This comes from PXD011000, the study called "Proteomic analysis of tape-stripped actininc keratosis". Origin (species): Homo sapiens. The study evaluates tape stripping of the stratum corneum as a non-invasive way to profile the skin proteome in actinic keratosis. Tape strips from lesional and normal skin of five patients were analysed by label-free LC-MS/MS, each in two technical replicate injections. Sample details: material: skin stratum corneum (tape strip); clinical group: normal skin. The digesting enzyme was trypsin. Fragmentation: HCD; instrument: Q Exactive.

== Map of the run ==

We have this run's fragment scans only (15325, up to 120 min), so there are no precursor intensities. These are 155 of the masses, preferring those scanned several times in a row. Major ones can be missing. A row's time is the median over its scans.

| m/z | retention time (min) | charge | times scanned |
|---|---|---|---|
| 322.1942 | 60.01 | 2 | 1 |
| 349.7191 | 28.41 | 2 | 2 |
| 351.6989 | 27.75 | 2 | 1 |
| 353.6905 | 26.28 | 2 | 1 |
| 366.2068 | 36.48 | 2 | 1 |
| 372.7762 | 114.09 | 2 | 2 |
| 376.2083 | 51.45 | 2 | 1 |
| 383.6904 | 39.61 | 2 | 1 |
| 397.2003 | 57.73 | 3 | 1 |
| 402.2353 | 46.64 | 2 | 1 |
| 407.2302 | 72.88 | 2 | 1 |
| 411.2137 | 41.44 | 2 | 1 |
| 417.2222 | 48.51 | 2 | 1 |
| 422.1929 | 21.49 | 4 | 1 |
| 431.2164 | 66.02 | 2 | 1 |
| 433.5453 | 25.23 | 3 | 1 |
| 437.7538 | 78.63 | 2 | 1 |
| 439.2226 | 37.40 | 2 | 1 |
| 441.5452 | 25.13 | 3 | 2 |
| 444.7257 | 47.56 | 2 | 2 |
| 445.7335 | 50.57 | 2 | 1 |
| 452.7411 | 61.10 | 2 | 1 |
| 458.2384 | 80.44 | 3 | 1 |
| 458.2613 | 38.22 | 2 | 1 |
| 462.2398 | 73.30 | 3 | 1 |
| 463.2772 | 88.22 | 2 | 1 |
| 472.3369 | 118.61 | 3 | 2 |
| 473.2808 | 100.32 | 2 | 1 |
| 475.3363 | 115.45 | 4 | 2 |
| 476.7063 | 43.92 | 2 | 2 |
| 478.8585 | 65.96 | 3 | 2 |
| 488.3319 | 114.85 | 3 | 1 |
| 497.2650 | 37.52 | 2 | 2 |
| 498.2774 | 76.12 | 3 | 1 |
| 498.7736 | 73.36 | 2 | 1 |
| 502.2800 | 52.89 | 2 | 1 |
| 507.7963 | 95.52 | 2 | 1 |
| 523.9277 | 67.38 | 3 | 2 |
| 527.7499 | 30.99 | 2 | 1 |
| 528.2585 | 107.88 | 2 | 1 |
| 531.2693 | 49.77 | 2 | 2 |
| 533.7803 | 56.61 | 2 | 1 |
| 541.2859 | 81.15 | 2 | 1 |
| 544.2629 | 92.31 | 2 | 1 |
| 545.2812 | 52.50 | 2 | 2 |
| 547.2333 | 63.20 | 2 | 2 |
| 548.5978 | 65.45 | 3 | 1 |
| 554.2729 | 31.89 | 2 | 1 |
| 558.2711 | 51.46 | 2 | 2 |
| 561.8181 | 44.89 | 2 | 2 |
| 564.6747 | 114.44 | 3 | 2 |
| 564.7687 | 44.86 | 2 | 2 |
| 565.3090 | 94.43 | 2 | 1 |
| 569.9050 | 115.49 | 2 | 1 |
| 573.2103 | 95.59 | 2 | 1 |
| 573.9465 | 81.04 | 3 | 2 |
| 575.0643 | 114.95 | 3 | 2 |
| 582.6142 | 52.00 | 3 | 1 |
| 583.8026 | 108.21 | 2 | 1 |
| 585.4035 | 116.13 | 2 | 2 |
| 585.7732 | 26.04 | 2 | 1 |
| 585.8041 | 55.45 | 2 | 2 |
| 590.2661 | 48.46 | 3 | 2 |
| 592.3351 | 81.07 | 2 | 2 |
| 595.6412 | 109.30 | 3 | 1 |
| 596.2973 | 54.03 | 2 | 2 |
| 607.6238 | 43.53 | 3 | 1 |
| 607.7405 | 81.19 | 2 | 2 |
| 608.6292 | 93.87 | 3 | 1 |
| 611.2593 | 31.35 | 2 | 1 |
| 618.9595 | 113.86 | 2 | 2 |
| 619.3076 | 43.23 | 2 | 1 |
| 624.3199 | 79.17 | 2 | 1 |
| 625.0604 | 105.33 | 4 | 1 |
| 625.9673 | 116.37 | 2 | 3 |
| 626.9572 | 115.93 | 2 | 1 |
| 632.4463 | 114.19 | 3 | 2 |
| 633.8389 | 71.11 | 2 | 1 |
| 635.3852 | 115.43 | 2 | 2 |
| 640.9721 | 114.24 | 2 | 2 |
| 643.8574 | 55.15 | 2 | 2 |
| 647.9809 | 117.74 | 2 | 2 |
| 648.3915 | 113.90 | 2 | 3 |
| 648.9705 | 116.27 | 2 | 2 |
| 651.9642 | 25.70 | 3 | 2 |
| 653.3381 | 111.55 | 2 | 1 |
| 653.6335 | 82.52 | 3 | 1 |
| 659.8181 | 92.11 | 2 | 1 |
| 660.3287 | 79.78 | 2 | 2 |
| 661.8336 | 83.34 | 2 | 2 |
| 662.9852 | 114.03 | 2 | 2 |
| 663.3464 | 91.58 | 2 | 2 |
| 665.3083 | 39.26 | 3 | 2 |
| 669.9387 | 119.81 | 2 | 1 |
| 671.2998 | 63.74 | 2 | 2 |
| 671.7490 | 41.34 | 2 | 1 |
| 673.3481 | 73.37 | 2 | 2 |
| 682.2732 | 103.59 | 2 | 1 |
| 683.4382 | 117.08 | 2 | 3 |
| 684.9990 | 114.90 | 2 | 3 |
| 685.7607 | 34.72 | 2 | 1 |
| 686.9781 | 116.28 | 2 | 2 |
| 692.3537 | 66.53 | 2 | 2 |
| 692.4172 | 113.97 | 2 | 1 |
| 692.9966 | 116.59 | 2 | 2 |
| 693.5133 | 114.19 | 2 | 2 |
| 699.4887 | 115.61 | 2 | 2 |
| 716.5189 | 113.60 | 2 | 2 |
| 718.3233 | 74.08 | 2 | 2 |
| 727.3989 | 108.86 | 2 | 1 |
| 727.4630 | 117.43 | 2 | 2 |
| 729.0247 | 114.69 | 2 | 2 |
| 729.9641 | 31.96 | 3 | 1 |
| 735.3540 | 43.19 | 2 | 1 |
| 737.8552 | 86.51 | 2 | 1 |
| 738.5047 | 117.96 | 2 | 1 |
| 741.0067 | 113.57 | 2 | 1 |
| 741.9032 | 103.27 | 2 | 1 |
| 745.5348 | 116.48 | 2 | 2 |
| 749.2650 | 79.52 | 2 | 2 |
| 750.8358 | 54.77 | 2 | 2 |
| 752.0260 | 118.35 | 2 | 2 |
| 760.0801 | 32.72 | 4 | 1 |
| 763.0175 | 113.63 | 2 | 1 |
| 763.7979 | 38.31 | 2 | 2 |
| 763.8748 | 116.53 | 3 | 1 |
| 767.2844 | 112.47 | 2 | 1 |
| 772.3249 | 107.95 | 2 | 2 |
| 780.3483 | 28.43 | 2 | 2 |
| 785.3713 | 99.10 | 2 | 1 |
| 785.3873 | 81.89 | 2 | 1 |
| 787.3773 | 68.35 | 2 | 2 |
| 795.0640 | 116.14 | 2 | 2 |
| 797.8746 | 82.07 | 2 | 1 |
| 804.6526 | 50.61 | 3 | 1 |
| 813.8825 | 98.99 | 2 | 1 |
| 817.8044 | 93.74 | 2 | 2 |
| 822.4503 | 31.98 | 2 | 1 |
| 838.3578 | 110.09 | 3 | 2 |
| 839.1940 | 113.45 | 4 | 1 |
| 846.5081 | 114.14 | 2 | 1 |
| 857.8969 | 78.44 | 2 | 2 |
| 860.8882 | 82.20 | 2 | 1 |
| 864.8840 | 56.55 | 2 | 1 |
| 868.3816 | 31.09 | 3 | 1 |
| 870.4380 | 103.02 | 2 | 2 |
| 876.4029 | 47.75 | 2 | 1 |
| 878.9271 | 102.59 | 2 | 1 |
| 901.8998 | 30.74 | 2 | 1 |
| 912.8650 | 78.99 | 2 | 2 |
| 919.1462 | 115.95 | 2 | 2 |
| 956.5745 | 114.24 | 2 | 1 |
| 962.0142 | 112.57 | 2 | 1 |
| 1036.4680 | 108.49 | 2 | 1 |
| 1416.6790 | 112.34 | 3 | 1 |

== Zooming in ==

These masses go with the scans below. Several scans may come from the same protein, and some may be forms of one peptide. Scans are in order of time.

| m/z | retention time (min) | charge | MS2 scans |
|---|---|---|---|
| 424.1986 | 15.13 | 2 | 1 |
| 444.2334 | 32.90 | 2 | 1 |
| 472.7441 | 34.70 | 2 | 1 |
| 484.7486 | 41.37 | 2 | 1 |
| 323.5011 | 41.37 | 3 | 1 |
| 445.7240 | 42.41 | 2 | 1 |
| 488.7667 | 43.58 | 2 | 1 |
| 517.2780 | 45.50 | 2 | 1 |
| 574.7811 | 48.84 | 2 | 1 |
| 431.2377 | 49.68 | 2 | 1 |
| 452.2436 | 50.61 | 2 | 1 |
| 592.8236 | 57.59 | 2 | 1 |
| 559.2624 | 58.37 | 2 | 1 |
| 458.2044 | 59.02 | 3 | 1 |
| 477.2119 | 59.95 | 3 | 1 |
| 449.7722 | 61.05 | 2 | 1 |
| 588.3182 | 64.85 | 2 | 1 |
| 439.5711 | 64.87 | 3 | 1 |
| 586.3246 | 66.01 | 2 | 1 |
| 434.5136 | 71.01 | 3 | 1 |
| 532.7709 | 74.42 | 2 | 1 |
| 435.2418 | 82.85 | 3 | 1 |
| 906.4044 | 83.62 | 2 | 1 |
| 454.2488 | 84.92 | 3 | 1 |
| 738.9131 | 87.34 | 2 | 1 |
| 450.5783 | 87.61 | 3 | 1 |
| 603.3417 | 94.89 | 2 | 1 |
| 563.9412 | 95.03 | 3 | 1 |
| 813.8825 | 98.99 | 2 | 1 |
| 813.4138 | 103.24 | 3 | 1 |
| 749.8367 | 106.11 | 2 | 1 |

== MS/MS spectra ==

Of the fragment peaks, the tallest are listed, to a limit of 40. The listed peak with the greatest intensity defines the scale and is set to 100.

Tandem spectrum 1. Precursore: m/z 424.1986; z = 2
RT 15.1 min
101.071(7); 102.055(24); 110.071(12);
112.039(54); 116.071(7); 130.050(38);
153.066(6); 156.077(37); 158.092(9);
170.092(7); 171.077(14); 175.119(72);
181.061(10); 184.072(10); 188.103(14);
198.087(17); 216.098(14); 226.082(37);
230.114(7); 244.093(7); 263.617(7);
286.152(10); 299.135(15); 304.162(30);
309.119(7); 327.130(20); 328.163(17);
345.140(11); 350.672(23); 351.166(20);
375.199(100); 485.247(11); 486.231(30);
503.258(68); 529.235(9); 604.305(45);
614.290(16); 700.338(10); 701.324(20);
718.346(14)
Peaks accounted for: {"y3": 375.199, "y1": 175.119, "y4": 503.258, "y5": 604.305, "b1": 130.050, "b2-H2O": 226.082, "y4-NH3": 486.231, "y2": 304.162, "a1": 102.055, "y6-H2O++": 350.672, "y6-NH3": 701.324, "b3-H2O": 327.130, "y6-NH3++": 351.166, "a2": 216.098, "y6": 718.346, "y4-H2O": 485.247, "b3": 345.140, "y2-H2O": 286.152, "y6-H2O": 700.338, "y1-NH3": 158.092, "TQ internal": 230.114, "imm(Q)": 101.071, "b2": 244.093}
Best candidate: [Acetyl]-SNTQAER
Match probability: 99%
Protein: Protein S100-A7 (S100A7, P31151) (or a close relative)

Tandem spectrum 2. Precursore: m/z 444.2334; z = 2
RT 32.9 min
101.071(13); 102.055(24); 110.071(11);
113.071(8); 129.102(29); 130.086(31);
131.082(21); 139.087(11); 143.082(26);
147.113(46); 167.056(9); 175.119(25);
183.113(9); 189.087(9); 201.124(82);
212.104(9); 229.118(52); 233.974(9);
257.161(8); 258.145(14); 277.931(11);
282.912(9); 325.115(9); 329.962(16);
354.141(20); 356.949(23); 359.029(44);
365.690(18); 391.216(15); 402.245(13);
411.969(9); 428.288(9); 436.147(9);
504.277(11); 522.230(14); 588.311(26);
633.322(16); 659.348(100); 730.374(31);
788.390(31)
Peaks accounted for: {"y6": 659.348, "a2": 201.124, "b2": 229.118, "y7": 788.390, "y5": 588.311, "y1": 175.119, "imm(E)": 102.055, "y3": 402.245, "imm(Q)": 101.071, "y2-NH3": 257.161}
Best candidate: VEAGEQVR
Match probability: 98%
Protein: Kallikrein-13 (KLK13, Q9UKR3)

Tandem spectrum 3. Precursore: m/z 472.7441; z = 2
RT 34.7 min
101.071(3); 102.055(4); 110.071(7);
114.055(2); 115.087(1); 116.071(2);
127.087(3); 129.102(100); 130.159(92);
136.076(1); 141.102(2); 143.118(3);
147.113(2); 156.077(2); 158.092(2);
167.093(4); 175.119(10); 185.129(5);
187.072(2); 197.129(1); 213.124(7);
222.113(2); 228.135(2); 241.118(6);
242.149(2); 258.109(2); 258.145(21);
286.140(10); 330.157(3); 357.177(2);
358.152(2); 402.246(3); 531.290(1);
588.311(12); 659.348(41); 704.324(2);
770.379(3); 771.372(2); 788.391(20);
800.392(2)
Against scan 2, the neutral mass is about 57.02 Da heavier. Recurring here: scan 2's y1, y3, y5, y6 and y7. Moved by the same mass: scan 2's b2 to 286.140.
Peaks accounted for: {"a1": 129.102, "y6": 659.348, "a2": 258.145, "y7": 788.391, "y5": 588.311, "b2": 286.140, "y1": 175.119, "imm(E)": 102.055, "imm(Q)": 101.071, "y3": 402.246, "GE internal": 187.072, "y7-NH3": 771.372, "QV internal": 228.135, "y1-NH3": 158.092, "b3": 357.177, "EQ internal": 258.109, "y4": 531.290}
Best candidate: [Carbamidomethyl]-VEAGEQVR
Match probability: 90%
Protein: Kallikrein-13 (KLK13, Q9UKR3)

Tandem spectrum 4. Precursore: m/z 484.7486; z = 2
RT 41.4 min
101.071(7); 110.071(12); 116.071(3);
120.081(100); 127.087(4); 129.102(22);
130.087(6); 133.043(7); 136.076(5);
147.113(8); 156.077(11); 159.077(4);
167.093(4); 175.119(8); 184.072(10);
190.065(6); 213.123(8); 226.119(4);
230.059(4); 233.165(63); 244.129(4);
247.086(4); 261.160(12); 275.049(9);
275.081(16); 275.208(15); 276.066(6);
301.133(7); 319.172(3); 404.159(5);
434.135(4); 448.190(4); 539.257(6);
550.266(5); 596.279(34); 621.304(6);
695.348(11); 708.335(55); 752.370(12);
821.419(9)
Peaks accounted for: {"imm(F)": 120.081, "a2": 233.165, "y6": 708.335, "y1-H2O": 129.102, "y2": 275.208, "b2": 261.160, "y7": 821.419, "y1": 147.113, "imm(C(cam))": 133.043, "y1-NH3": 130.087, "C[Carbamidomethyl]D internal": 276.066, "y5": 621.304, "y4": 550.266, "C[Carbamidomethyl]DK internal": 404.159, "SAC[Carbamidomethyl]D internal": 434.135, "DK internal": 244.129, "SA internal": 159.077}
Best candidate: FLSAC[Carbamidomethyl]DKK
Match probability: 99%
Protein: Protein S100-A7 (S100A7, P31151) (or a close relative)

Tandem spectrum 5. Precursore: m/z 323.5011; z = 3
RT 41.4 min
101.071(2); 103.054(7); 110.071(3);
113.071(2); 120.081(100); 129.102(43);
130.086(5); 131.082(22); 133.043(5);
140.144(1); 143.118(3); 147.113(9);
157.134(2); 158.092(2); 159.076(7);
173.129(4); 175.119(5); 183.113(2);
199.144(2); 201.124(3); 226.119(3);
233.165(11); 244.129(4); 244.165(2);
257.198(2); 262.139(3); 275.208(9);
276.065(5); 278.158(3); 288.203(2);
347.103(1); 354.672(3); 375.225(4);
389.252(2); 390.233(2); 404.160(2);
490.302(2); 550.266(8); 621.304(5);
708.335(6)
The same neutral mass as scan 4, in a different charge state and at about the same time. The peaks in common include scan 4's y1, y2, y4, y5 and y6.
Peaks accounted for: {"imm(F)": 120.081, "y1-H2O": 129.102, "SA-CO internal": 131.082, "a2": 233.165, "y2": 275.208, "y1": 147.113, "y4": 550.266, "SA internal": 159.076, "y6": 708.335, "y1-NH3": 130.086, "imm(C(cam))": 133.043, "C[Carbamidomethyl]D internal": 276.065, "y5": 621.304, "LS-CO internal": 173.129, "DK internal": 244.129, "y6++": 354.672, "LS internal": 201.124, "y3": 390.233, "y2-H2O": 257.198, "C[Carbamidomethyl]DK internal": 404.160, "LS-H2O internal": 183.113, "AC[Carbamidomethyl]D internal": 347.103}
Best candidate: FLSAC[Carbamidomethyl]DKK
Match probability: 99%
Protein: Protein S100-A7 (S100A7, P31151) (or a close relative)

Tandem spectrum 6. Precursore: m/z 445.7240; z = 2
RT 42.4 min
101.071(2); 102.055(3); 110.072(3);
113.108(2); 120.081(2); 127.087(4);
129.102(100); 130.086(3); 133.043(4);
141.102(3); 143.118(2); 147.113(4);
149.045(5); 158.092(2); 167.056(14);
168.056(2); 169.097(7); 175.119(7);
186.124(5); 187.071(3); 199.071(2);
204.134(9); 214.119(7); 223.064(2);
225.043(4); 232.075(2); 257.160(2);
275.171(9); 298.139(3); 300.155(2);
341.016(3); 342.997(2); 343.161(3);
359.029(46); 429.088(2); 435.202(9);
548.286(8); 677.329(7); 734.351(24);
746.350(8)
Peaks accounted for: {"a1": 129.102, "y7": 734.351, "y4": 435.202, "y3": 275.171, "y2": 204.134, "y5": 548.286, "b2": 214.119, "y6": 677.329, "a2": 186.124, "y1": 147.113, "imm(C(cam))": 133.043, "y1-NH3": 130.086, "GE internal": 187.071, "imm(E)": 102.055, "b3": 343.161, "y3-H2O": 257.160, "GEL internal": 300.155, "C[Carbamidomethyl]A internal": 232.075}
Best candidate: [Carbamidomethyl]-VGELC[Carbamidomethyl]AGK
Match probability: 90%
Protein: Vinculin (VCL, P18206)

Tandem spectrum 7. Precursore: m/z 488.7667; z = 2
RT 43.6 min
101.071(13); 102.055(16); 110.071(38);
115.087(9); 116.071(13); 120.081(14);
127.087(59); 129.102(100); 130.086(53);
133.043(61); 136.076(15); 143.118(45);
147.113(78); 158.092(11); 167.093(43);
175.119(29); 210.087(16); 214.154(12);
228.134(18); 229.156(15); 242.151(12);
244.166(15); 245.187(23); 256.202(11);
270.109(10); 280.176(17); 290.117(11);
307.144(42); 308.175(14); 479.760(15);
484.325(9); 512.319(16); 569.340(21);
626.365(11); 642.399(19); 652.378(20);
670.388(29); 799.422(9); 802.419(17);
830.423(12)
Peaks accounted for: {"y1-H2O": 129.102, "y1": 147.113, "imm(C(cam))": 133.043, "y1-NH3": 130.086, "y2": 307.144, "b6": 670.388, "b5": 569.340, "b6-H2O": 652.378, "y7-H2O": 802.419, "imm(E)": 102.055, "b4": 512.319, "precursor-H2O++": 479.760, "b7": 830.423, "y2-NH3": 290.117, "a4": 484.325}
Best candidate: REILGTC[Carbamidomethyl]K
Match probability: 99%
Protein: Vinculin (VCL, P18206)

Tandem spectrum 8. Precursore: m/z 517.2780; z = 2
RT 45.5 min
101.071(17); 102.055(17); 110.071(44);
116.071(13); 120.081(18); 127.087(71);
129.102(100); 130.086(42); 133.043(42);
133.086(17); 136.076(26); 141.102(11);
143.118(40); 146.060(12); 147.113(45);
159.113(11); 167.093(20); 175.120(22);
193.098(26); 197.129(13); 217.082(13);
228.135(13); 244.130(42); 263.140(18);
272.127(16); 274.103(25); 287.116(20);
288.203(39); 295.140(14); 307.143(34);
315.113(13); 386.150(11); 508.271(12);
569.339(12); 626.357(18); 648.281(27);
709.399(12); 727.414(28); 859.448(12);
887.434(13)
Peaks accounted for: {"y1-H2O": 129.102, "y1": 147.113, "y1-NH3": 130.086, "imm(C(cam))": 133.043, "y2": 307.143, "b6": 727.414, "b5": 626.357, "imm(E)": 102.055, "b7": 887.434, "b6-H2O": 709.399, "precursor-H2O++": 508.271, "b4": 569.339, "a7": 859.448}
Best candidate: [Carbamidomethyl]-REILGTC[Carbamidomethyl]K
Match probability: 40%
Runners-up: RE[Carbamidomethyl]ILGTC[Carbamidomethyl]K [15%]; none of these [45%]
These differ only in where the modification sits.
Protein: Vinculin (VCL, P18206), if the peptide is right

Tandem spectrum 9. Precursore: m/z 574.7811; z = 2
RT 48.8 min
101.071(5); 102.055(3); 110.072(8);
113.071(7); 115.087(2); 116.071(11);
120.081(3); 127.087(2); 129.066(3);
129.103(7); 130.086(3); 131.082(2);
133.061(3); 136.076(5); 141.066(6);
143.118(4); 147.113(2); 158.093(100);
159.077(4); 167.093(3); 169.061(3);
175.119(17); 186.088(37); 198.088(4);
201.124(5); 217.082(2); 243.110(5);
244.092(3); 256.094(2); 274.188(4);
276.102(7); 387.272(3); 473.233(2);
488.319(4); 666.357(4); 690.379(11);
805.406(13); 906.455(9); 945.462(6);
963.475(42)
Peaks accounted for: {"a2": 158.093, "y9": 963.475, "b2": 186.088, "y1": 175.119, "y7": 805.406, "y6": 690.379, "y8": 906.455, "y9-H2O": 945.462, "GT-H2O internal": 141.066, "AG-CO internal": 101.071, "b3": 243.110, "y2": 274.188, "GT internal": 159.077, "y4": 488.319, "AG internal": 129.066, "y3": 387.272, "GT-CO internal": 131.082, "y9-H2O++": 473.233, "TD internal": 217.082}
Best candidate: [Carbamidomethyl]-GAGTDDSTLVR
Match probability: 60%
Runners-up: none of these [40%]
Protein: Annexin A7 (ANXA7, P20073), if the peptide is right

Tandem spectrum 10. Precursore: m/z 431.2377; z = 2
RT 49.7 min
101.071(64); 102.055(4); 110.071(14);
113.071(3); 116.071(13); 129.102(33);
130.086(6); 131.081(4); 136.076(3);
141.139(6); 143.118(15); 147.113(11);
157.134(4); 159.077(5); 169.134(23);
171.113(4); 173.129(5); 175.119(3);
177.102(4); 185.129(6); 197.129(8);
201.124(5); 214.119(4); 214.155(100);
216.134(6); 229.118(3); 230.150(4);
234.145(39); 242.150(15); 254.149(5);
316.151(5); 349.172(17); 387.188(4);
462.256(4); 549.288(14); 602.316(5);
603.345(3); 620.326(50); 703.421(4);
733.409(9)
Peaks accounted for: {"a2": 214.155, "a1": 101.071, "y6": 620.326, "y2": 234.145, "y1-H2O": 129.102, "y3": 349.172, "b2": 242.150, "y5": 549.288, "y1": 147.113, "y7": 733.409, "y2-H2O": 216.134, "LA internal": 185.129, "y1-NH3": 130.086, "AS internal": 159.077, "SID internal": 316.151, "y6-H2O": 602.316, "SI-CO internal": 173.129, "SI internal": 201.124, "y4": 462.256, "ASID internal": 387.188, "LA-CO internal": 157.134, "AS-CO internal": 131.081, "ID internal": 229.118}
Best candidate: [Carbamidomethyl]-ALASIDSK
Match probability: 85%
Runners-up: none of these [15%]
Protein: Vinculin (VCL, P18206)

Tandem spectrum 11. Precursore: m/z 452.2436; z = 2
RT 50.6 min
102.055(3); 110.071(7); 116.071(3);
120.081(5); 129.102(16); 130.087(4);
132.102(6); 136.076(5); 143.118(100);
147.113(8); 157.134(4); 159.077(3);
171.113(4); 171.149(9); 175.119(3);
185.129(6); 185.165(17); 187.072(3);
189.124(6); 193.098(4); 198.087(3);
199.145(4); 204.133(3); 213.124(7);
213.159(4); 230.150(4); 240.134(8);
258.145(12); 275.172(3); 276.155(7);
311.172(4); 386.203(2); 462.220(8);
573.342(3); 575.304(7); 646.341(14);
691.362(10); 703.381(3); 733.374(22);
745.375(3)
Peaks accounted for: {"a1": 143.118, "y7": 733.374, "y1-H2O": 129.102, "y6": 646.341, "b2": 258.145, "y4": 462.220, "y1": 147.113, "b2-H2O": 240.134, "y5": 575.304, "y2": 276.155, "AL internal": 185.129, "a2": 230.150, "y1-NH3": 130.087, "AL-CO internal": 157.134, "b3-H2O": 311.172, "b1": 171.113, "SA internal": 159.077, "imm(E)": 102.055, "GE internal": 187.072}
Best candidate: [Carbamidomethyl]-ISALGEEK
Match probability: 85%
Runners-up: none of these [15%]
Protein: Protein-glutamine gamma-glutamyltransferase 5 (TGM5, O43548)

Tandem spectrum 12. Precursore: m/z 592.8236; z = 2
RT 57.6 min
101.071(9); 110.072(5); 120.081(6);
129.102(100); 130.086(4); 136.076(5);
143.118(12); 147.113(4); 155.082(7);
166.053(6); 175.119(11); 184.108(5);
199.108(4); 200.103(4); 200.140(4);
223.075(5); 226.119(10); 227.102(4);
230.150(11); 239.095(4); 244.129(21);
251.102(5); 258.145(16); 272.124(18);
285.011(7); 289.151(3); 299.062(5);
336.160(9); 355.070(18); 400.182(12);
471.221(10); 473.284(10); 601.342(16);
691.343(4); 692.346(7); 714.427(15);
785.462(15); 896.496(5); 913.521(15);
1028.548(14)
Peaks accounted for: {"a1": 129.102, "a2": 244.129, "b2": 272.124, "y5": 601.342, "y8": 913.521, "y6": 714.427, "y7": 785.462, "y9": 1028.548, "b3": 400.182, "y1": 175.119, "b4": 471.221, "y4": 473.284, "imm(Q)": 101.071, "y8-NH3": 896.496, "QA internal": 200.103}
Best candidate: [Carbamidomethyl]-VDQAIQAQVR
Match probability: 85%
Runners-up: none of these [15%]
Protein: Syntenin-2 (SDCBP2, Q9H190)

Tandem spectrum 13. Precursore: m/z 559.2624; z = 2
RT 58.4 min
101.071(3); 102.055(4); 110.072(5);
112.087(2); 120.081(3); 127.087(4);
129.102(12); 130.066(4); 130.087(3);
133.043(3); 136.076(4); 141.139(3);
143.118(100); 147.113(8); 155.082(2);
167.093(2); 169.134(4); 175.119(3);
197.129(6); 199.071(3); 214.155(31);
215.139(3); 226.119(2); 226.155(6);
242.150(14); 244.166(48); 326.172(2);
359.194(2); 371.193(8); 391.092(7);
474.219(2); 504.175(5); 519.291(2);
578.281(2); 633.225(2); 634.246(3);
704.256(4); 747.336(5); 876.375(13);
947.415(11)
Peaks accounted for: {"a1": 143.118, "y2": 244.166, "a2": 214.155, "b2": 242.150, "y7": 876.375, "y1-H2O": 129.102, "y8": 947.415, "b3": 371.193, "y1": 147.113, "C[Carbamidomethyl]DD internal": 391.092, "y2-H2O": 226.155, "y6": 747.336, "LC[Carbamidomethyl]DD internal": 504.175, "imm(E)": 102.055, "y1-NH3": 130.087, "imm(C(cam))": 133.043, "y5": 634.246, "y3": 359.194, "y4": 474.219}
Best candidate: [Carbamidomethyl]-IAELC[Carbamidomethyl]DDPK
Match probability: 85%
Runners-up: none of these [15%]
Protein: Vinculin (VCL, P18206)

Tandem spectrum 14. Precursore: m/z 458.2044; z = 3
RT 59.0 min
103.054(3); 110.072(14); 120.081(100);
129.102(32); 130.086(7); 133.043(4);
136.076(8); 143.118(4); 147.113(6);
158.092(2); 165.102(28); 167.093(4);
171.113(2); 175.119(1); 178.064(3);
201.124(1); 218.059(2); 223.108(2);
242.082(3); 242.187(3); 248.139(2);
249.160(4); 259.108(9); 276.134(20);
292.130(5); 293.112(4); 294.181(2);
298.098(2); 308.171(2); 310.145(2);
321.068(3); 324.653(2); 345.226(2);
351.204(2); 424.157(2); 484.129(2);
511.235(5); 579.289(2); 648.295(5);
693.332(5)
Peaks accounted for: {"imm(F)": 120.081, "y1-H2O": 129.102, "imm(H)": 110.072, "imm(Y)": 136.076, "y1-NH3": 130.086, "y1": 147.113, "y4": 511.235, "y5": 648.295, "imm(C(cam))": 133.043, "C[Carbamidomethyl]C[Carbamidomethyl] internal": 321.068, "y2": 294.181, "C[Carbamidomethyl]G internal": 218.059, "y5++": 324.653, "HC[Carbamidomethyl] internal": 298.098, "y3": 351.204}
Best candidate: KC[Carbamidomethyl]C[Carbamidomethyl]YLHC[Carbamidomethyl]GFK
Match probability: 99%
Protein: WAP four-disulfide core domain protein 12 (WFDC12, Q8WWY7)

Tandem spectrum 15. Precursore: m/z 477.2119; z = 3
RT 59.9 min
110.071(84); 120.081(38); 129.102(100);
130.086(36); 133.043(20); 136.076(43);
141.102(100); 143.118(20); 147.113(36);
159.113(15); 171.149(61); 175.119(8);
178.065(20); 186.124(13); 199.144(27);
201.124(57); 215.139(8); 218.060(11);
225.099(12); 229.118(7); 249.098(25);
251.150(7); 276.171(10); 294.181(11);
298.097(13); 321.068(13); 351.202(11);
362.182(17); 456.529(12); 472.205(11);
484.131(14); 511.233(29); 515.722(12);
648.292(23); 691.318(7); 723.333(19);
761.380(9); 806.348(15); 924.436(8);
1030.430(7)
Compared with scan 14, the neutral mass is about 57.02 Da heavier. Shared peaks include that scan's y1, y2, y3, y4 and y5.
Peaks accounted for: {"y1-H2O": 129.102, "imm(H)": 110.071, "imm(Y)": 136.076, "imm(F)": 120.081, "y1": 147.113, "y1-NH3": 130.086, "y4": 511.233, "y5": 648.292, "imm(C(cam))": 133.043, "C[Carbamidomethyl]C[Carbamidomethyl]Y internal": 484.131, "b1": 186.124, "y3": 351.202, "y2": 294.181, "y2-H2O": 276.171, "y6": 761.380, "y7": 924.436}
Best candidate: [Carbamidomethyl]-KC[Carbamidomethyl]C[Carbamidomethyl]YLHC[Carbamidomethyl]GFK
Match probability: 90%
Protein: WAP four-disulfide core domain protein 12 (WFDC12, Q8WWY7)

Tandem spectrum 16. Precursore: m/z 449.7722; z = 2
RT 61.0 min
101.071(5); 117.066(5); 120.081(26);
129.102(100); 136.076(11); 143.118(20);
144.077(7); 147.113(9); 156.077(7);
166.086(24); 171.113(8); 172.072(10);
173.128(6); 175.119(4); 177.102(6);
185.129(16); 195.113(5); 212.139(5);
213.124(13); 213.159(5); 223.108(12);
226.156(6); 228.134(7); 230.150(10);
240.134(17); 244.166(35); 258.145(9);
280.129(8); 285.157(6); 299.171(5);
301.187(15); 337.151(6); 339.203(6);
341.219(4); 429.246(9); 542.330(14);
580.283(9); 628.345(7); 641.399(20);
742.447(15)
Peaks accounted for: {"a1": 129.102, "y2": 244.166, "LG-CO internal": 143.118, "y6": 641.399, "b2-H2O": 240.134, "y7": 742.447, "y5": 542.330, "a2": 230.150, "b2": 258.145, "y1": 147.113, "y4": 429.246, "LG internal": 171.113, "b3-H2O": 339.203, "y2-H2O": 226.156, "imm(Q)": 101.071, "VL internal": 213.159, "LGQ internal": 299.171}
Best candidate: [Carbamidomethyl]-VTVLGQPK
Match probability: 85%
Runners-up: none of these [15%]
Protein: Immunoglobulin lambda-1 light chain (P0DOX8) (or a close relative)

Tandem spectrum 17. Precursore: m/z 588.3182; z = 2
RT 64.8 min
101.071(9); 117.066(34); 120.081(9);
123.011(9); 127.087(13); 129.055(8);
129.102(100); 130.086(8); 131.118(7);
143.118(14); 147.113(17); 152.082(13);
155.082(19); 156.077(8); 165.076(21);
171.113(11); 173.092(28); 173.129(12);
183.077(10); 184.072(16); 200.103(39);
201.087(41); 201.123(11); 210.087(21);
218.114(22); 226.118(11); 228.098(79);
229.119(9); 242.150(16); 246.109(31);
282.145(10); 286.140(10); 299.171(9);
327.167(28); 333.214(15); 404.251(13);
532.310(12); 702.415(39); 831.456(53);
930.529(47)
Peaks accounted for: {"y1-H2O": 129.102, "b2-H2O": 228.098, "y8": 831.456, "y9": 930.529, "y7": 702.415, "QA internal": 200.103, "a1": 117.066, "b2": 246.109, "b3-H2O": 327.167, "a2": 218.114, "y1": 147.113, "IQ internal": 242.150, "y3": 333.214, "GI-CO internal": 143.118, "y4": 404.251, "TV-CO internal": 173.129, "y5": 532.310, "TV internal": 201.123, "GI internal": 171.113, "VEG internal": 286.140, "VE internal": 229.119, "imm(Q)": 101.071, "GIQ internal": 299.171, "y1-NH3": 130.086}
Best candidate: [Carbamidomethyl]-STVEGIQASVK
Match probability: 65%
Runners-up: none of these [35%]
Protein: Vinculin (VCL, P18206), if the peptide is right

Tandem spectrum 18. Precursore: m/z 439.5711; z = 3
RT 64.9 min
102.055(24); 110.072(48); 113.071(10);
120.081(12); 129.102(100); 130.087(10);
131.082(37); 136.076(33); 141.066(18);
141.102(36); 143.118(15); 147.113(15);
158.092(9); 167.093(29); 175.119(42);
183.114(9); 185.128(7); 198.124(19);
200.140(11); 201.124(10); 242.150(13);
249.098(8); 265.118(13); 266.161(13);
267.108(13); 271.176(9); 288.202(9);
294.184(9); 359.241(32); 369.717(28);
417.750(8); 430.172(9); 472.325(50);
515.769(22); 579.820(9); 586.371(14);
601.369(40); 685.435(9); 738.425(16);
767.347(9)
Peaks accounted for: {"y4": 472.325, "imm(H)": 110.072, "y1": 175.119, "y5": 601.369, "a1": 131.082, "imm(Y)": 136.076, "y3": 359.241, "y6++": 369.717, "imm(E)": 102.055, "y8++": 515.769, "y6": 738.425, "EH internal": 267.108, "y2": 288.202, "y1-NH3": 158.092, "y2-NH3": 271.176, "y9++": 579.820, "YEH internal": 430.172, "EH-H2O internal": 249.098, "LA internal": 185.128}
Best candidate: [Carbamidomethyl]-TKYEHELALR
Match probability: 85%
Runners-up: none of these [15%]
Protein: Keratin, type I cytoskeletal 16 (KRT16, P08779) (or a close relative)

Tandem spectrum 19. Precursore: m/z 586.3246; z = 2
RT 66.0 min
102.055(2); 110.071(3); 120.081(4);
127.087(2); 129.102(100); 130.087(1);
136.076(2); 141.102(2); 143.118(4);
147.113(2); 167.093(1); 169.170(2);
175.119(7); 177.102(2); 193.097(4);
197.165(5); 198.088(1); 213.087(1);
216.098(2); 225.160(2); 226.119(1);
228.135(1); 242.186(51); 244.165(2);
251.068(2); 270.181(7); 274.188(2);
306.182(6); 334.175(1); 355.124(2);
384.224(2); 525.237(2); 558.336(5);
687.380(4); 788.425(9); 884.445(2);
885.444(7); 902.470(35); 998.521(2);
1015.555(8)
Peaks accounted for: {"a1": 129.102, "a2": 242.186, "y8": 902.470, "y7": 788.425, "y9": 1015.555, "b2": 270.181, "y1": 175.119, "y8-NH3": 885.444, "y5": 558.336, "y6": 687.380, "NT internal": 216.098, "b3": 384.224, "y2": 274.188, "imm(E)": 102.055, "y9-NH3": 998.521, "NT-H2O internal": 198.088, "LN internal": 228.135}
Best candidate: [Carbamidomethyl]-VLNTEANVVR
Match probability: 85%
Runners-up: none of these [15%]
Protein: Sulfhydryl oxidase 1 (QSOX1, O00391)

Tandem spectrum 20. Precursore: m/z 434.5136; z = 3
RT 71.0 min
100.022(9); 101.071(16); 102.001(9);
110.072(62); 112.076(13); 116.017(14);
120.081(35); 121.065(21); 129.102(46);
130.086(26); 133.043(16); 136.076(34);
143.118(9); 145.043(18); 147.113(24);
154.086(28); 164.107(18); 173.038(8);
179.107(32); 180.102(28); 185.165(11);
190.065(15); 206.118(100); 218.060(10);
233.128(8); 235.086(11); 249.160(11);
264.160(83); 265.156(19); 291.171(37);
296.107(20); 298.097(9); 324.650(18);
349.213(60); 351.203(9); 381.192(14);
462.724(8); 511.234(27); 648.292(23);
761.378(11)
Compared with scan 14, this peptide measures about 71.07 Da lighter. The peaks in common include that scan's y1, y3, y4, y5 and y5++.
Peaks accounted for: {"imm(H)": 110.072, "y1-H2O": 129.102, "imm(F)": 120.081, "imm(Y)": 136.076, "y4": 511.234, "y1-NH3": 130.086, "y1": 147.113, "y5": 648.292, "y5++": 324.650, "imm(C(cam))": 133.043, "a1": 190.065, "y6++": 381.192, "y6": 761.378, "b1": 218.060, "y3": 351.203, "y7++": 462.724}
Best candidate: [Carbamidomethyl]-C[Carbamidomethyl]C[Carbamidomethyl]YLHC[Carbamidomethyl]GFK
Match probability: 90%
Protein: WAP four-disulfide core domain protein 12 (WFDC12, Q8WWY7)

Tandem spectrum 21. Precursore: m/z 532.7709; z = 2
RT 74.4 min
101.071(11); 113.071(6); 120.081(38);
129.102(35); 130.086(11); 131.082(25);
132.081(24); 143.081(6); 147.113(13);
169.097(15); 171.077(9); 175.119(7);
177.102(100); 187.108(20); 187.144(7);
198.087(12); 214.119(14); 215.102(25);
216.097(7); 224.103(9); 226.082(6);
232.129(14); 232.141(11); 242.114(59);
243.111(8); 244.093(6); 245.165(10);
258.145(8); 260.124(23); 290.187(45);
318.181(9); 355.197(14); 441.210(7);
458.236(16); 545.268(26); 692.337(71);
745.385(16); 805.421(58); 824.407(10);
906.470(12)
Peaks accounted for: {"y6": 692.337, "b2-H2O": 242.114, "y7": 805.421, "imm(F)": 120.081, "y5": 545.268, "a1": 131.082, "b2": 260.124, "y4": 458.236, "b3-H2O": 355.197, "a2": 232.129, "y8": 906.470, "y2": 232.141, "y1": 175.119, "y4-NH3": 441.210}
Best candidate: [Carbamidomethyl]-TTIFSPEGR
Match probability: 85%
Runners-up: none of these [15%]
Protein: Proteasome subunit alpha type-4 (PSMA4, P25789)

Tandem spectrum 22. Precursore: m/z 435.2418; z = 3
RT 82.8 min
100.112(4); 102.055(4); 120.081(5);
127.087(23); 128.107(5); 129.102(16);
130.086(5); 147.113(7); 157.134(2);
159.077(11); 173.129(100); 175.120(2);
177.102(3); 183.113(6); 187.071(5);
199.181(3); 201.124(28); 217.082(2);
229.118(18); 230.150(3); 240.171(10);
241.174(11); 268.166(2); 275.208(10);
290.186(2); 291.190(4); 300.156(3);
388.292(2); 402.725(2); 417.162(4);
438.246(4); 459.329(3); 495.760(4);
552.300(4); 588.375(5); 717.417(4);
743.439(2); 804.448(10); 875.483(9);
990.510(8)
Peaks accounted for: {"a2": 173.129, "b2": 201.124, "LD internal": 229.118, "y1-H2O": 129.102, "AS internal": 159.077, "y7": 804.448, "y2": 275.208, "y8": 875.483, "y9": 990.510, "y1": 147.113, "b2-H2O": 183.113, "DA internal": 187.071, "y1-NH3": 130.086, "y5": 588.375, "y10++": 552.300, "y6": 717.417, "y8++": 438.246, "imm(E)": 102.055, "y9++": 495.760, "ASEE internal": 417.162, "y4": 459.329, "LDA internal": 300.156, "SE internal": 217.082, "y7++": 402.725, "y3": 388.292}
Best candidate: SLLDASEEAIKK
Match probability: 99%
Protein: Vinculin (VCL, P18206)

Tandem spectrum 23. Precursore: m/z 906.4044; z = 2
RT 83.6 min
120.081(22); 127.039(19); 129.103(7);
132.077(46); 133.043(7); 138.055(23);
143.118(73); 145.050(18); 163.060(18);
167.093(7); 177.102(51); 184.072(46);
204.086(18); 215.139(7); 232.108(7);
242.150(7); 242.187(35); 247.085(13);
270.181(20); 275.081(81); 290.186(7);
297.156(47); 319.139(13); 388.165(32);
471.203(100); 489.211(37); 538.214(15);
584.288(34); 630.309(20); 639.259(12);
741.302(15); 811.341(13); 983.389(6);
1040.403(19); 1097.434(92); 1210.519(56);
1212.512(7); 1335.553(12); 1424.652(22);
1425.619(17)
Peaks accounted for: {"b4-H2O": 471.203, "y11": 1097.434, "b2": 275.081, "y12": 1210.519, "b4": 489.211, "b5-H2O": 584.288, "b3": 388.165, "y14": 1424.652, "y4": 538.214, "y7": 811.341, "a2": 247.085, "y5": 639.259, "y1-H2O": 129.103, "imm(C(cam))": 133.043, "IT internal": 215.139, "y9": 983.389}
Best candidate: [Carbamidomethyl]-GC[Carbamidomethyl]ITIIGGGDTATC[Carbamidomethyl]C[Carbamidomethyl]AK
Match probability: 85%
Runners-up: none of these [15%]
Protein: Phosphoglycerate kinase 1 (PGK1, P00558)

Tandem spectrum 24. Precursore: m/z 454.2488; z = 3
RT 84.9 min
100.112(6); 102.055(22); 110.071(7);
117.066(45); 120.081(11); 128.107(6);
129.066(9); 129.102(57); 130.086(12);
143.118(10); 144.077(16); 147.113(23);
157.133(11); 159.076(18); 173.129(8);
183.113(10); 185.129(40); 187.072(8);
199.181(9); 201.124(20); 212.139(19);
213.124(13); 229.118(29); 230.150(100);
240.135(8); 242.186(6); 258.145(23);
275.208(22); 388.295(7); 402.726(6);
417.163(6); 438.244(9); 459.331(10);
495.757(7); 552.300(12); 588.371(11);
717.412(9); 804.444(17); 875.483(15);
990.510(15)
Relative to scan 22, this peptide measures about 57.02 Da heavier. Recurring here: scan 22's y6, y7, y7++, y8, y8++, y9, y9++ and y10++. Moved by the same mass: that scan's b2 to 258.145.
Peaks accounted for: {"a2": 230.150, "y1-H2O": 129.102, "a1": 117.066, "AI internal": 185.129, "LD internal": 229.118, "b2": 258.145, "y1": 147.113, "imm(E)": 102.055, "y2": 275.208, "LD-CO internal": 201.124, "AS internal": 159.076, "y7": 804.444, "y9": 990.510, "y8": 875.483, "y1-NH3": 130.086, "y10++": 552.300, "AI-CO internal": 157.133, "y5": 588.371, "y4": 459.331, "y6": 717.412, "y8++": 438.244, "DA internal": 187.072, "b2-H2O": 240.135, "y3": 388.295, "y9++": 495.757, "y7++": 402.726, "IK internal": 242.186, "ASEE internal": 417.163}
Best candidate: [Carbamidomethyl]-SLLDASEEAIKK
Match probability: 65%
Runners-up: none of these [35%]
Protein: Vinculin (VCL, P18206), if the peptide is right

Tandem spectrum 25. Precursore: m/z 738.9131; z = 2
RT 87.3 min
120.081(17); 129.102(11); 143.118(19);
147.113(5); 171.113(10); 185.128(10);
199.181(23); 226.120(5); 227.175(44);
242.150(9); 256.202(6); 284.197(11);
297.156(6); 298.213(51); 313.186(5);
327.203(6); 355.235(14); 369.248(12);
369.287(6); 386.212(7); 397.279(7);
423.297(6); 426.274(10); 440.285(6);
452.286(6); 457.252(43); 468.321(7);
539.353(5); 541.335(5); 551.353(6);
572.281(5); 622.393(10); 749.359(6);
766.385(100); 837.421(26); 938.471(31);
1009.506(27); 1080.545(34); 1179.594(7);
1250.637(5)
Peaks accounted for: {"y7": 766.385, "b3": 298.213, "b2": 227.175, "y4": 457.252, "y11": 1080.545, "y9": 938.471, "y10": 1009.506, "y8": 837.421, "a2": 199.181, "AV-CO internal": 143.118, "LAVA internal": 355.235, "LAV internal": 284.197, "LA internal": 185.128, "b7-H2O": 622.393, "AV internal": 171.113, "AVA internal": 242.150, "b5": 468.321, "b4": 397.279, "y3": 386.212, "a4": 369.287, "y7-NH3": 749.359, "AVAA internal": 313.186, "b6": 539.353, "y5": 572.281}
Best candidate: LLAVAATAPPDAPNR
Match probability: 99%
Protein: Vinculin (VCL, P18206)

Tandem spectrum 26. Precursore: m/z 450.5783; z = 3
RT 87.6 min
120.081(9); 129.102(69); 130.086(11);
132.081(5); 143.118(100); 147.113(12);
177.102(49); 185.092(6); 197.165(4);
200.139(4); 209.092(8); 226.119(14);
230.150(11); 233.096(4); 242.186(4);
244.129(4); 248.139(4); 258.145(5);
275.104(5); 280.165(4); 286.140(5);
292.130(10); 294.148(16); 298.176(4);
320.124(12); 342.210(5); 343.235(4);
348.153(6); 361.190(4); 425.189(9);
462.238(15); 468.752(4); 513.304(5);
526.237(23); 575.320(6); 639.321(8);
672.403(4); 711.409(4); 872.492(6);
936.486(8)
Peaks accounted for: {"a1": 129.102, "y4": 526.237, "y2": 294.148, "y4-CH4SO": 462.238, "y1": 147.113, "y2-CH4SO": 230.150, "y1-NH3": 130.086, "y3": 425.189, "y5": 639.321, "y8": 936.486, "y5-CH4SO": 575.320, "y8-CH4SO": 872.492, "a2": 258.145, "b2": 286.140, "y8++": 468.752, "b6": 711.409, "y3-CH4SO": 361.190, "PSL-H2O internal": 280.165, "PSL internal": 298.176}
Best candidate: [Carbamyl]-IEKPSLLTMM[Oxidation]K
Match probability: 80%
Runners-up: none of these [20%]
Protein: Protein S100-A7 (S100A7, P31151) (or a close relative), if the peptide is right

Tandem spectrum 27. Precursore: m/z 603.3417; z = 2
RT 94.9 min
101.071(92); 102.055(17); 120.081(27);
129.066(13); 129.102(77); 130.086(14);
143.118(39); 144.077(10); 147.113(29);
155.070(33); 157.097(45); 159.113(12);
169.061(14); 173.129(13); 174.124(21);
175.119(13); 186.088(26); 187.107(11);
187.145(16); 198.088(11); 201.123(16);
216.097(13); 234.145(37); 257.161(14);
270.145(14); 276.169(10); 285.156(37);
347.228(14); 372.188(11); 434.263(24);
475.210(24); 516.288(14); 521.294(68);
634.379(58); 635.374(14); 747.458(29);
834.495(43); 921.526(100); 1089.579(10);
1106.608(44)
Peaks accounted for: {"y9": 921.526, "imm(Q)": 101.071, "a2": 129.102, "y5": 521.294, "y6": 634.379, "b2": 157.097, "y11": 1106.608, "y8": 834.495, "b3": 285.156, "y2": 234.145, "y1": 147.113, "y7": 747.458, "GQ internal": 186.088, "y4": 434.263, "SL internal": 201.123, "a3": 257.161, "y10-H2O++": 516.288, "y3": 347.228, "y1-NH3": 130.086, "QS internal": 216.097, "SL-CO internal": 173.129, "b4": 372.188, "QS-H2O internal": 198.088, "y11-NH3": 1089.579}
Best candidate: VGQSSLLSSLSK
Match probability: 99%
Protein: Gasdermin-A (GSDMA, Q96QA5)

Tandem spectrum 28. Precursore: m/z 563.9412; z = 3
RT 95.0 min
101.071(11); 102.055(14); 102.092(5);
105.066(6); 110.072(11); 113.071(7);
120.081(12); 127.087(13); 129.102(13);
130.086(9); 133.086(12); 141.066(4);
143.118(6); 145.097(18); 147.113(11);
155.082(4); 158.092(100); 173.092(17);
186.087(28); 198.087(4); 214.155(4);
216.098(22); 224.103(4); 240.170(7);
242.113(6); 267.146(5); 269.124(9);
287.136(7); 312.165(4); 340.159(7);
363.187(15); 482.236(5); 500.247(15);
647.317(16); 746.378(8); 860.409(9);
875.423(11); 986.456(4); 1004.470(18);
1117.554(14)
Peaks accounted for: {"a2": 158.092, "b2": 186.087, "SQ internal": 216.098, "y8": 1004.470, "y3-H2O++": 173.092, "y5": 647.317, "y3": 363.187, "y4": 500.247, "y9": 1117.554, "imm(E)": 102.055, "y1-H2O": 129.102, "imm(F)": 120.081, "y7": 875.423, "imm(H)": 110.072, "y1": 147.113, "imm(Q)": 101.071, "b3-H2O": 269.124, "y1-NH3": 130.086, "y6": 746.378, "b3": 287.136, "b4-H2O": 340.159, "y4-NH3++": 242.113, "y4-H2O": 482.236, "SQ-H2O internal": 198.087, "y8-H2O": 986.456}
Best candidate: [Carbamidomethyl]-GATASQLEEVFHSEK
Match probability: 70%
Runners-up: none of these [30%]
Protein: Serpin B13 (SERPINB13, Q9UIV8), if the peptide is right

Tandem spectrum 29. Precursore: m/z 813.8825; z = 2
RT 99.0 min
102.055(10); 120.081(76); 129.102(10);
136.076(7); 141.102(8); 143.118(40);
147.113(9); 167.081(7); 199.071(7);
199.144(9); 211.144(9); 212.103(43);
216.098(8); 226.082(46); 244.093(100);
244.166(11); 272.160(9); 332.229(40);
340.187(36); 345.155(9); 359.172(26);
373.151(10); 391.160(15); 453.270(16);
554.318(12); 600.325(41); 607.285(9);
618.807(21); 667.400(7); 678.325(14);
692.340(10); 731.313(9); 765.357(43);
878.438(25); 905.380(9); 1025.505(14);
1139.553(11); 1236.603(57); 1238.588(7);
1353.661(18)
Peaks accounted for: {"b2": 244.093, "imm(F)": 120.081, "y10": 1236.603, "b2-H2O": 226.082, "y6": 765.357, "PN internal": 212.103, "y2": 332.229, "NFP internal": 359.172, "y7": 878.438, "y10++": 618.807, "b3": 391.160, "y5": 678.325, "y8": 1025.505, "y9": 1139.553, "y11++": 692.340, "b3-H2O": 373.151, "a1": 102.055, "y1-H2O": 129.102, "y4": 607.285, "LSA internal": 272.160, "b6-H2O": 731.313, "y1": 147.113, "a2": 216.098}
Best candidate: ENFPNFLSAC[Carbamidomethyl]DK[Carbamidomethyl]K
Match probability: 75%
Runners-up: none of these [25%]
Protein: Protein S100-A7 (S100A7, P31151) (or a close relative), if the peptide is right

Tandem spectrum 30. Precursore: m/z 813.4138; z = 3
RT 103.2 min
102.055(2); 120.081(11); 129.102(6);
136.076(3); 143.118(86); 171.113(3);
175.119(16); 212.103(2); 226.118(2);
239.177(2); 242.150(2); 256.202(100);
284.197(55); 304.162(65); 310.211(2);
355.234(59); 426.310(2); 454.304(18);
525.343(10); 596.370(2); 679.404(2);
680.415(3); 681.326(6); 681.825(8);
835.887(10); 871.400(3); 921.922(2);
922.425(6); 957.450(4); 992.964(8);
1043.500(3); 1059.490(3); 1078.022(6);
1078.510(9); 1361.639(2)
Peaks accounted for: {"a2": 256.202, "a1": 143.118, "y2": 304.162, "b3": 355.234, "b2": 284.197, "b4": 454.304, "y1": 175.119, "imm(F)": 120.081, "y14++": 835.887, "b5": 525.343, "y18++": 992.964, "y11++ isotope": 681.825, "y20++": 1078.022, "y11++": 681.326, "y17++": 957.450, "b1": 171.113, "y15++": 871.400, "b7-H2O": 679.404, "imm(E)": 102.055, "y16++": 921.922, "y11": 1361.639, "b6": 596.370, "AVA internal": 242.150, "a4": 426.310, "PN internal": 212.103}
Best candidate: [Carbamidomethyl]-LLAVAATAPPDAPNREEVFDER
Match probability: 90%
Protein: Vinculin (VCL, P18206)

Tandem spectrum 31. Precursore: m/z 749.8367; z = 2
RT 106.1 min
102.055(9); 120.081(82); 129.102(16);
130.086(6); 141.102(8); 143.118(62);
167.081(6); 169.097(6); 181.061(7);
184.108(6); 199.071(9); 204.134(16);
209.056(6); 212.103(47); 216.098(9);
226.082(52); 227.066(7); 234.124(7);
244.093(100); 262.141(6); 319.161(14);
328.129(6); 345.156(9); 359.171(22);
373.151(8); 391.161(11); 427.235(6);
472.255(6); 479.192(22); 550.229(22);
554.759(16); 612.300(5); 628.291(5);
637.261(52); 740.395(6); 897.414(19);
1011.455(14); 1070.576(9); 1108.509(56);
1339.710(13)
Peaks accounted for: {"b2": 244.093, "imm(F)": 120.081, "y9": 1108.509, "y5": 637.261, "b2-H2O": 226.082, "PN internal": 212.103, "NFP internal": 359.171, "y3": 479.192, "y4": 550.229, "y7": 897.414, "y1-H2O": 129.102, "y9++": 554.759, "y8": 1011.455, "y2": 319.161, "b3": 391.161, "a1": 102.055, "a2": 216.098, "b3-H2O": 373.151, "b2-NH3": 227.066, "PN-CO internal": 184.108, "y1-NH3": 130.086, "PNFL internal": 472.255, "y10++": 628.291}
Best candidate: ENFPNFLSAC[Carbamidomethyl]D[Carbamidomethyl]K
Match probability: 70%
Runners-up: none of these [30%]
Protein: Protein S100-A7 (S100A7, P31151) (or a close relative), if the peptide is right

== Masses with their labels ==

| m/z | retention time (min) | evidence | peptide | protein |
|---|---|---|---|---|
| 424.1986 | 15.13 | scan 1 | [Acetyl]-SNTQAER | S100A7 (or a close relative) |
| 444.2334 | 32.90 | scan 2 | VEAGEQVR | KLK13 |
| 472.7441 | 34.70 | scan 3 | [Carbamidomethyl]-VEAGEQVR | KLK13 |
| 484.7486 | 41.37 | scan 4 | FLSAC[Carbamidomethyl]DKK | S100A7 (or a close relative) |
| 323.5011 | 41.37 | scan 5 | FLSAC[Carbamidomethyl]DKK | S100A7 (or a close relative) |
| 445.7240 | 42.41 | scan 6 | [Carbamidomethyl]-VGELC[Carbamidomethyl]AGK | VCL |
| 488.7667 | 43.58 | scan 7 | REILGTC[Carbamidomethyl]K | VCL |
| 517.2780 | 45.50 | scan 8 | [Carbamidomethyl]-REILGTC[Carbamidomethyl]K (only a guess) | VCL, if the peptide is right |
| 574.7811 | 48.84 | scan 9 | [Carbamidomethyl]-GAGTDDSTLVR (uncertain) | ANXA7, if the peptide is right |
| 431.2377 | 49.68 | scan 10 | [Carbamidomethyl]-ALASIDSK | VCL |
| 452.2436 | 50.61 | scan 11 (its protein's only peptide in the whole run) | [Carbamidomethyl]-ISALGEEK | TGM5 (rests on one peptide) |
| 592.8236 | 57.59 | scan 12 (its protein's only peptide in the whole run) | [Carbamidomethyl]-VDQAIQAQVR | SDCBP2 (rests on one peptide) |
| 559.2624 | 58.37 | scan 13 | [Carbamidomethyl]-IAELC[Carbamidomethyl]DDPK | VCL |
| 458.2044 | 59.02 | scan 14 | KC[Carbamidomethyl]C[Carbamidomethyl]YLHC[Carbamidomethyl]GFK | WFDC12 |
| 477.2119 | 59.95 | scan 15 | [Carbamidomethyl]-KC[Carbamidomethyl]C[Carbamidomethyl]YLHC[Carbamidomethyl]GFK | WFDC12 |
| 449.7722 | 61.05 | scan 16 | [Carbamidomethyl]-VTVLGQPK | Immunoglobulin lambda-1 light chain (P0DOX8) (or a close relative) |
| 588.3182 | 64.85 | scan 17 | [Carbamidomethyl]-STVEGIQASVK (uncertain) | VCL, if the peptide is right |
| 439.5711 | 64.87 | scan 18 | [Carbamidomethyl]-TKYEHELALR | KRT16 (or a close relative) |
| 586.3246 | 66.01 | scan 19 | [Carbamidomethyl]-VLNTEANVVR | QSOX1 |
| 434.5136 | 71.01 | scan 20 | [Carbamidomethyl]-C[Carbamidomethyl]C[Carbamidomethyl]YLHC[Carbamidomethyl]GFK | WFDC12 |
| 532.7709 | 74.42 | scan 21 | [Carbamidomethyl]-TTIFSPEGR | PSMA4 |
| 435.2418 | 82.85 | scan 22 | SLLDASEEAIKK | VCL |
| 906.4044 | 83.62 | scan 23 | [Carbamidomethyl]-GC[Carbamidomethyl]ITIIGGGDTATC[Carbamidomethyl]C[Carbamidomethyl]AK | PGK1 |
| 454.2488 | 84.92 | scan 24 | [Carbamidomethyl]-SLLDASEEAIKK (uncertain) | VCL, if the peptide is right |
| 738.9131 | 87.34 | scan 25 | LLAVAATAPPDAPNR | VCL |
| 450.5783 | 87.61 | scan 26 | [Carbamyl]-IEKPSLLTMM[Oxidation]K (uncertain) | S100A7 (or a close relative), if the peptide is right |
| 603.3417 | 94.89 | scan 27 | VGQSSLLSSLSK | GSDMA |
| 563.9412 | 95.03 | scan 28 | [Carbamidomethyl]-GATASQLEEVFHSEK (uncertain) | SERPINB13, if the peptide is right |
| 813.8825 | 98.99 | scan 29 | ENFPNFLSAC[Carbamidomethyl]DK[Carbamidomethyl]K (uncertain) | S100A7 (or a close relative), if the peptide is right |
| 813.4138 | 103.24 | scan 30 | [Carbamidomethyl]-LLAVAATAPPDAPNREEVFDER | VCL |
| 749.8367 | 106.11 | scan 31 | ENFPNFLSAC[Carbamidomethyl]D[Carbamidomethyl]K (uncertain) | S100A7 (or a close relative), if the peptide is right |

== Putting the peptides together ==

- Scans 1, 4 and 5: 2 peptides of Protein S100-A7 (S100A7, P31151). These scans cover residues 2-8 and 43-50 of its 101 residues. Each could also come from a close relative. Scans 26, 29 and 31 may belong here too.
- Scans 6, 7, 10, 13, 22, 25 and 30: 7 peptides of Vinculin (VCL, P18206). These scans cover residues 269-276, 309-316, 319-326, 418-426, 608-629 and 721-732 of its 1134 residues. Scans 8, 17 and 24 may belong here too.
- Scans 14, 15 and 20: 2 peptides of WAP four-disulfide core domain protein 12 (WFDC12, Q8WWY7). These scans cover residues 60-69 of its 111 residues.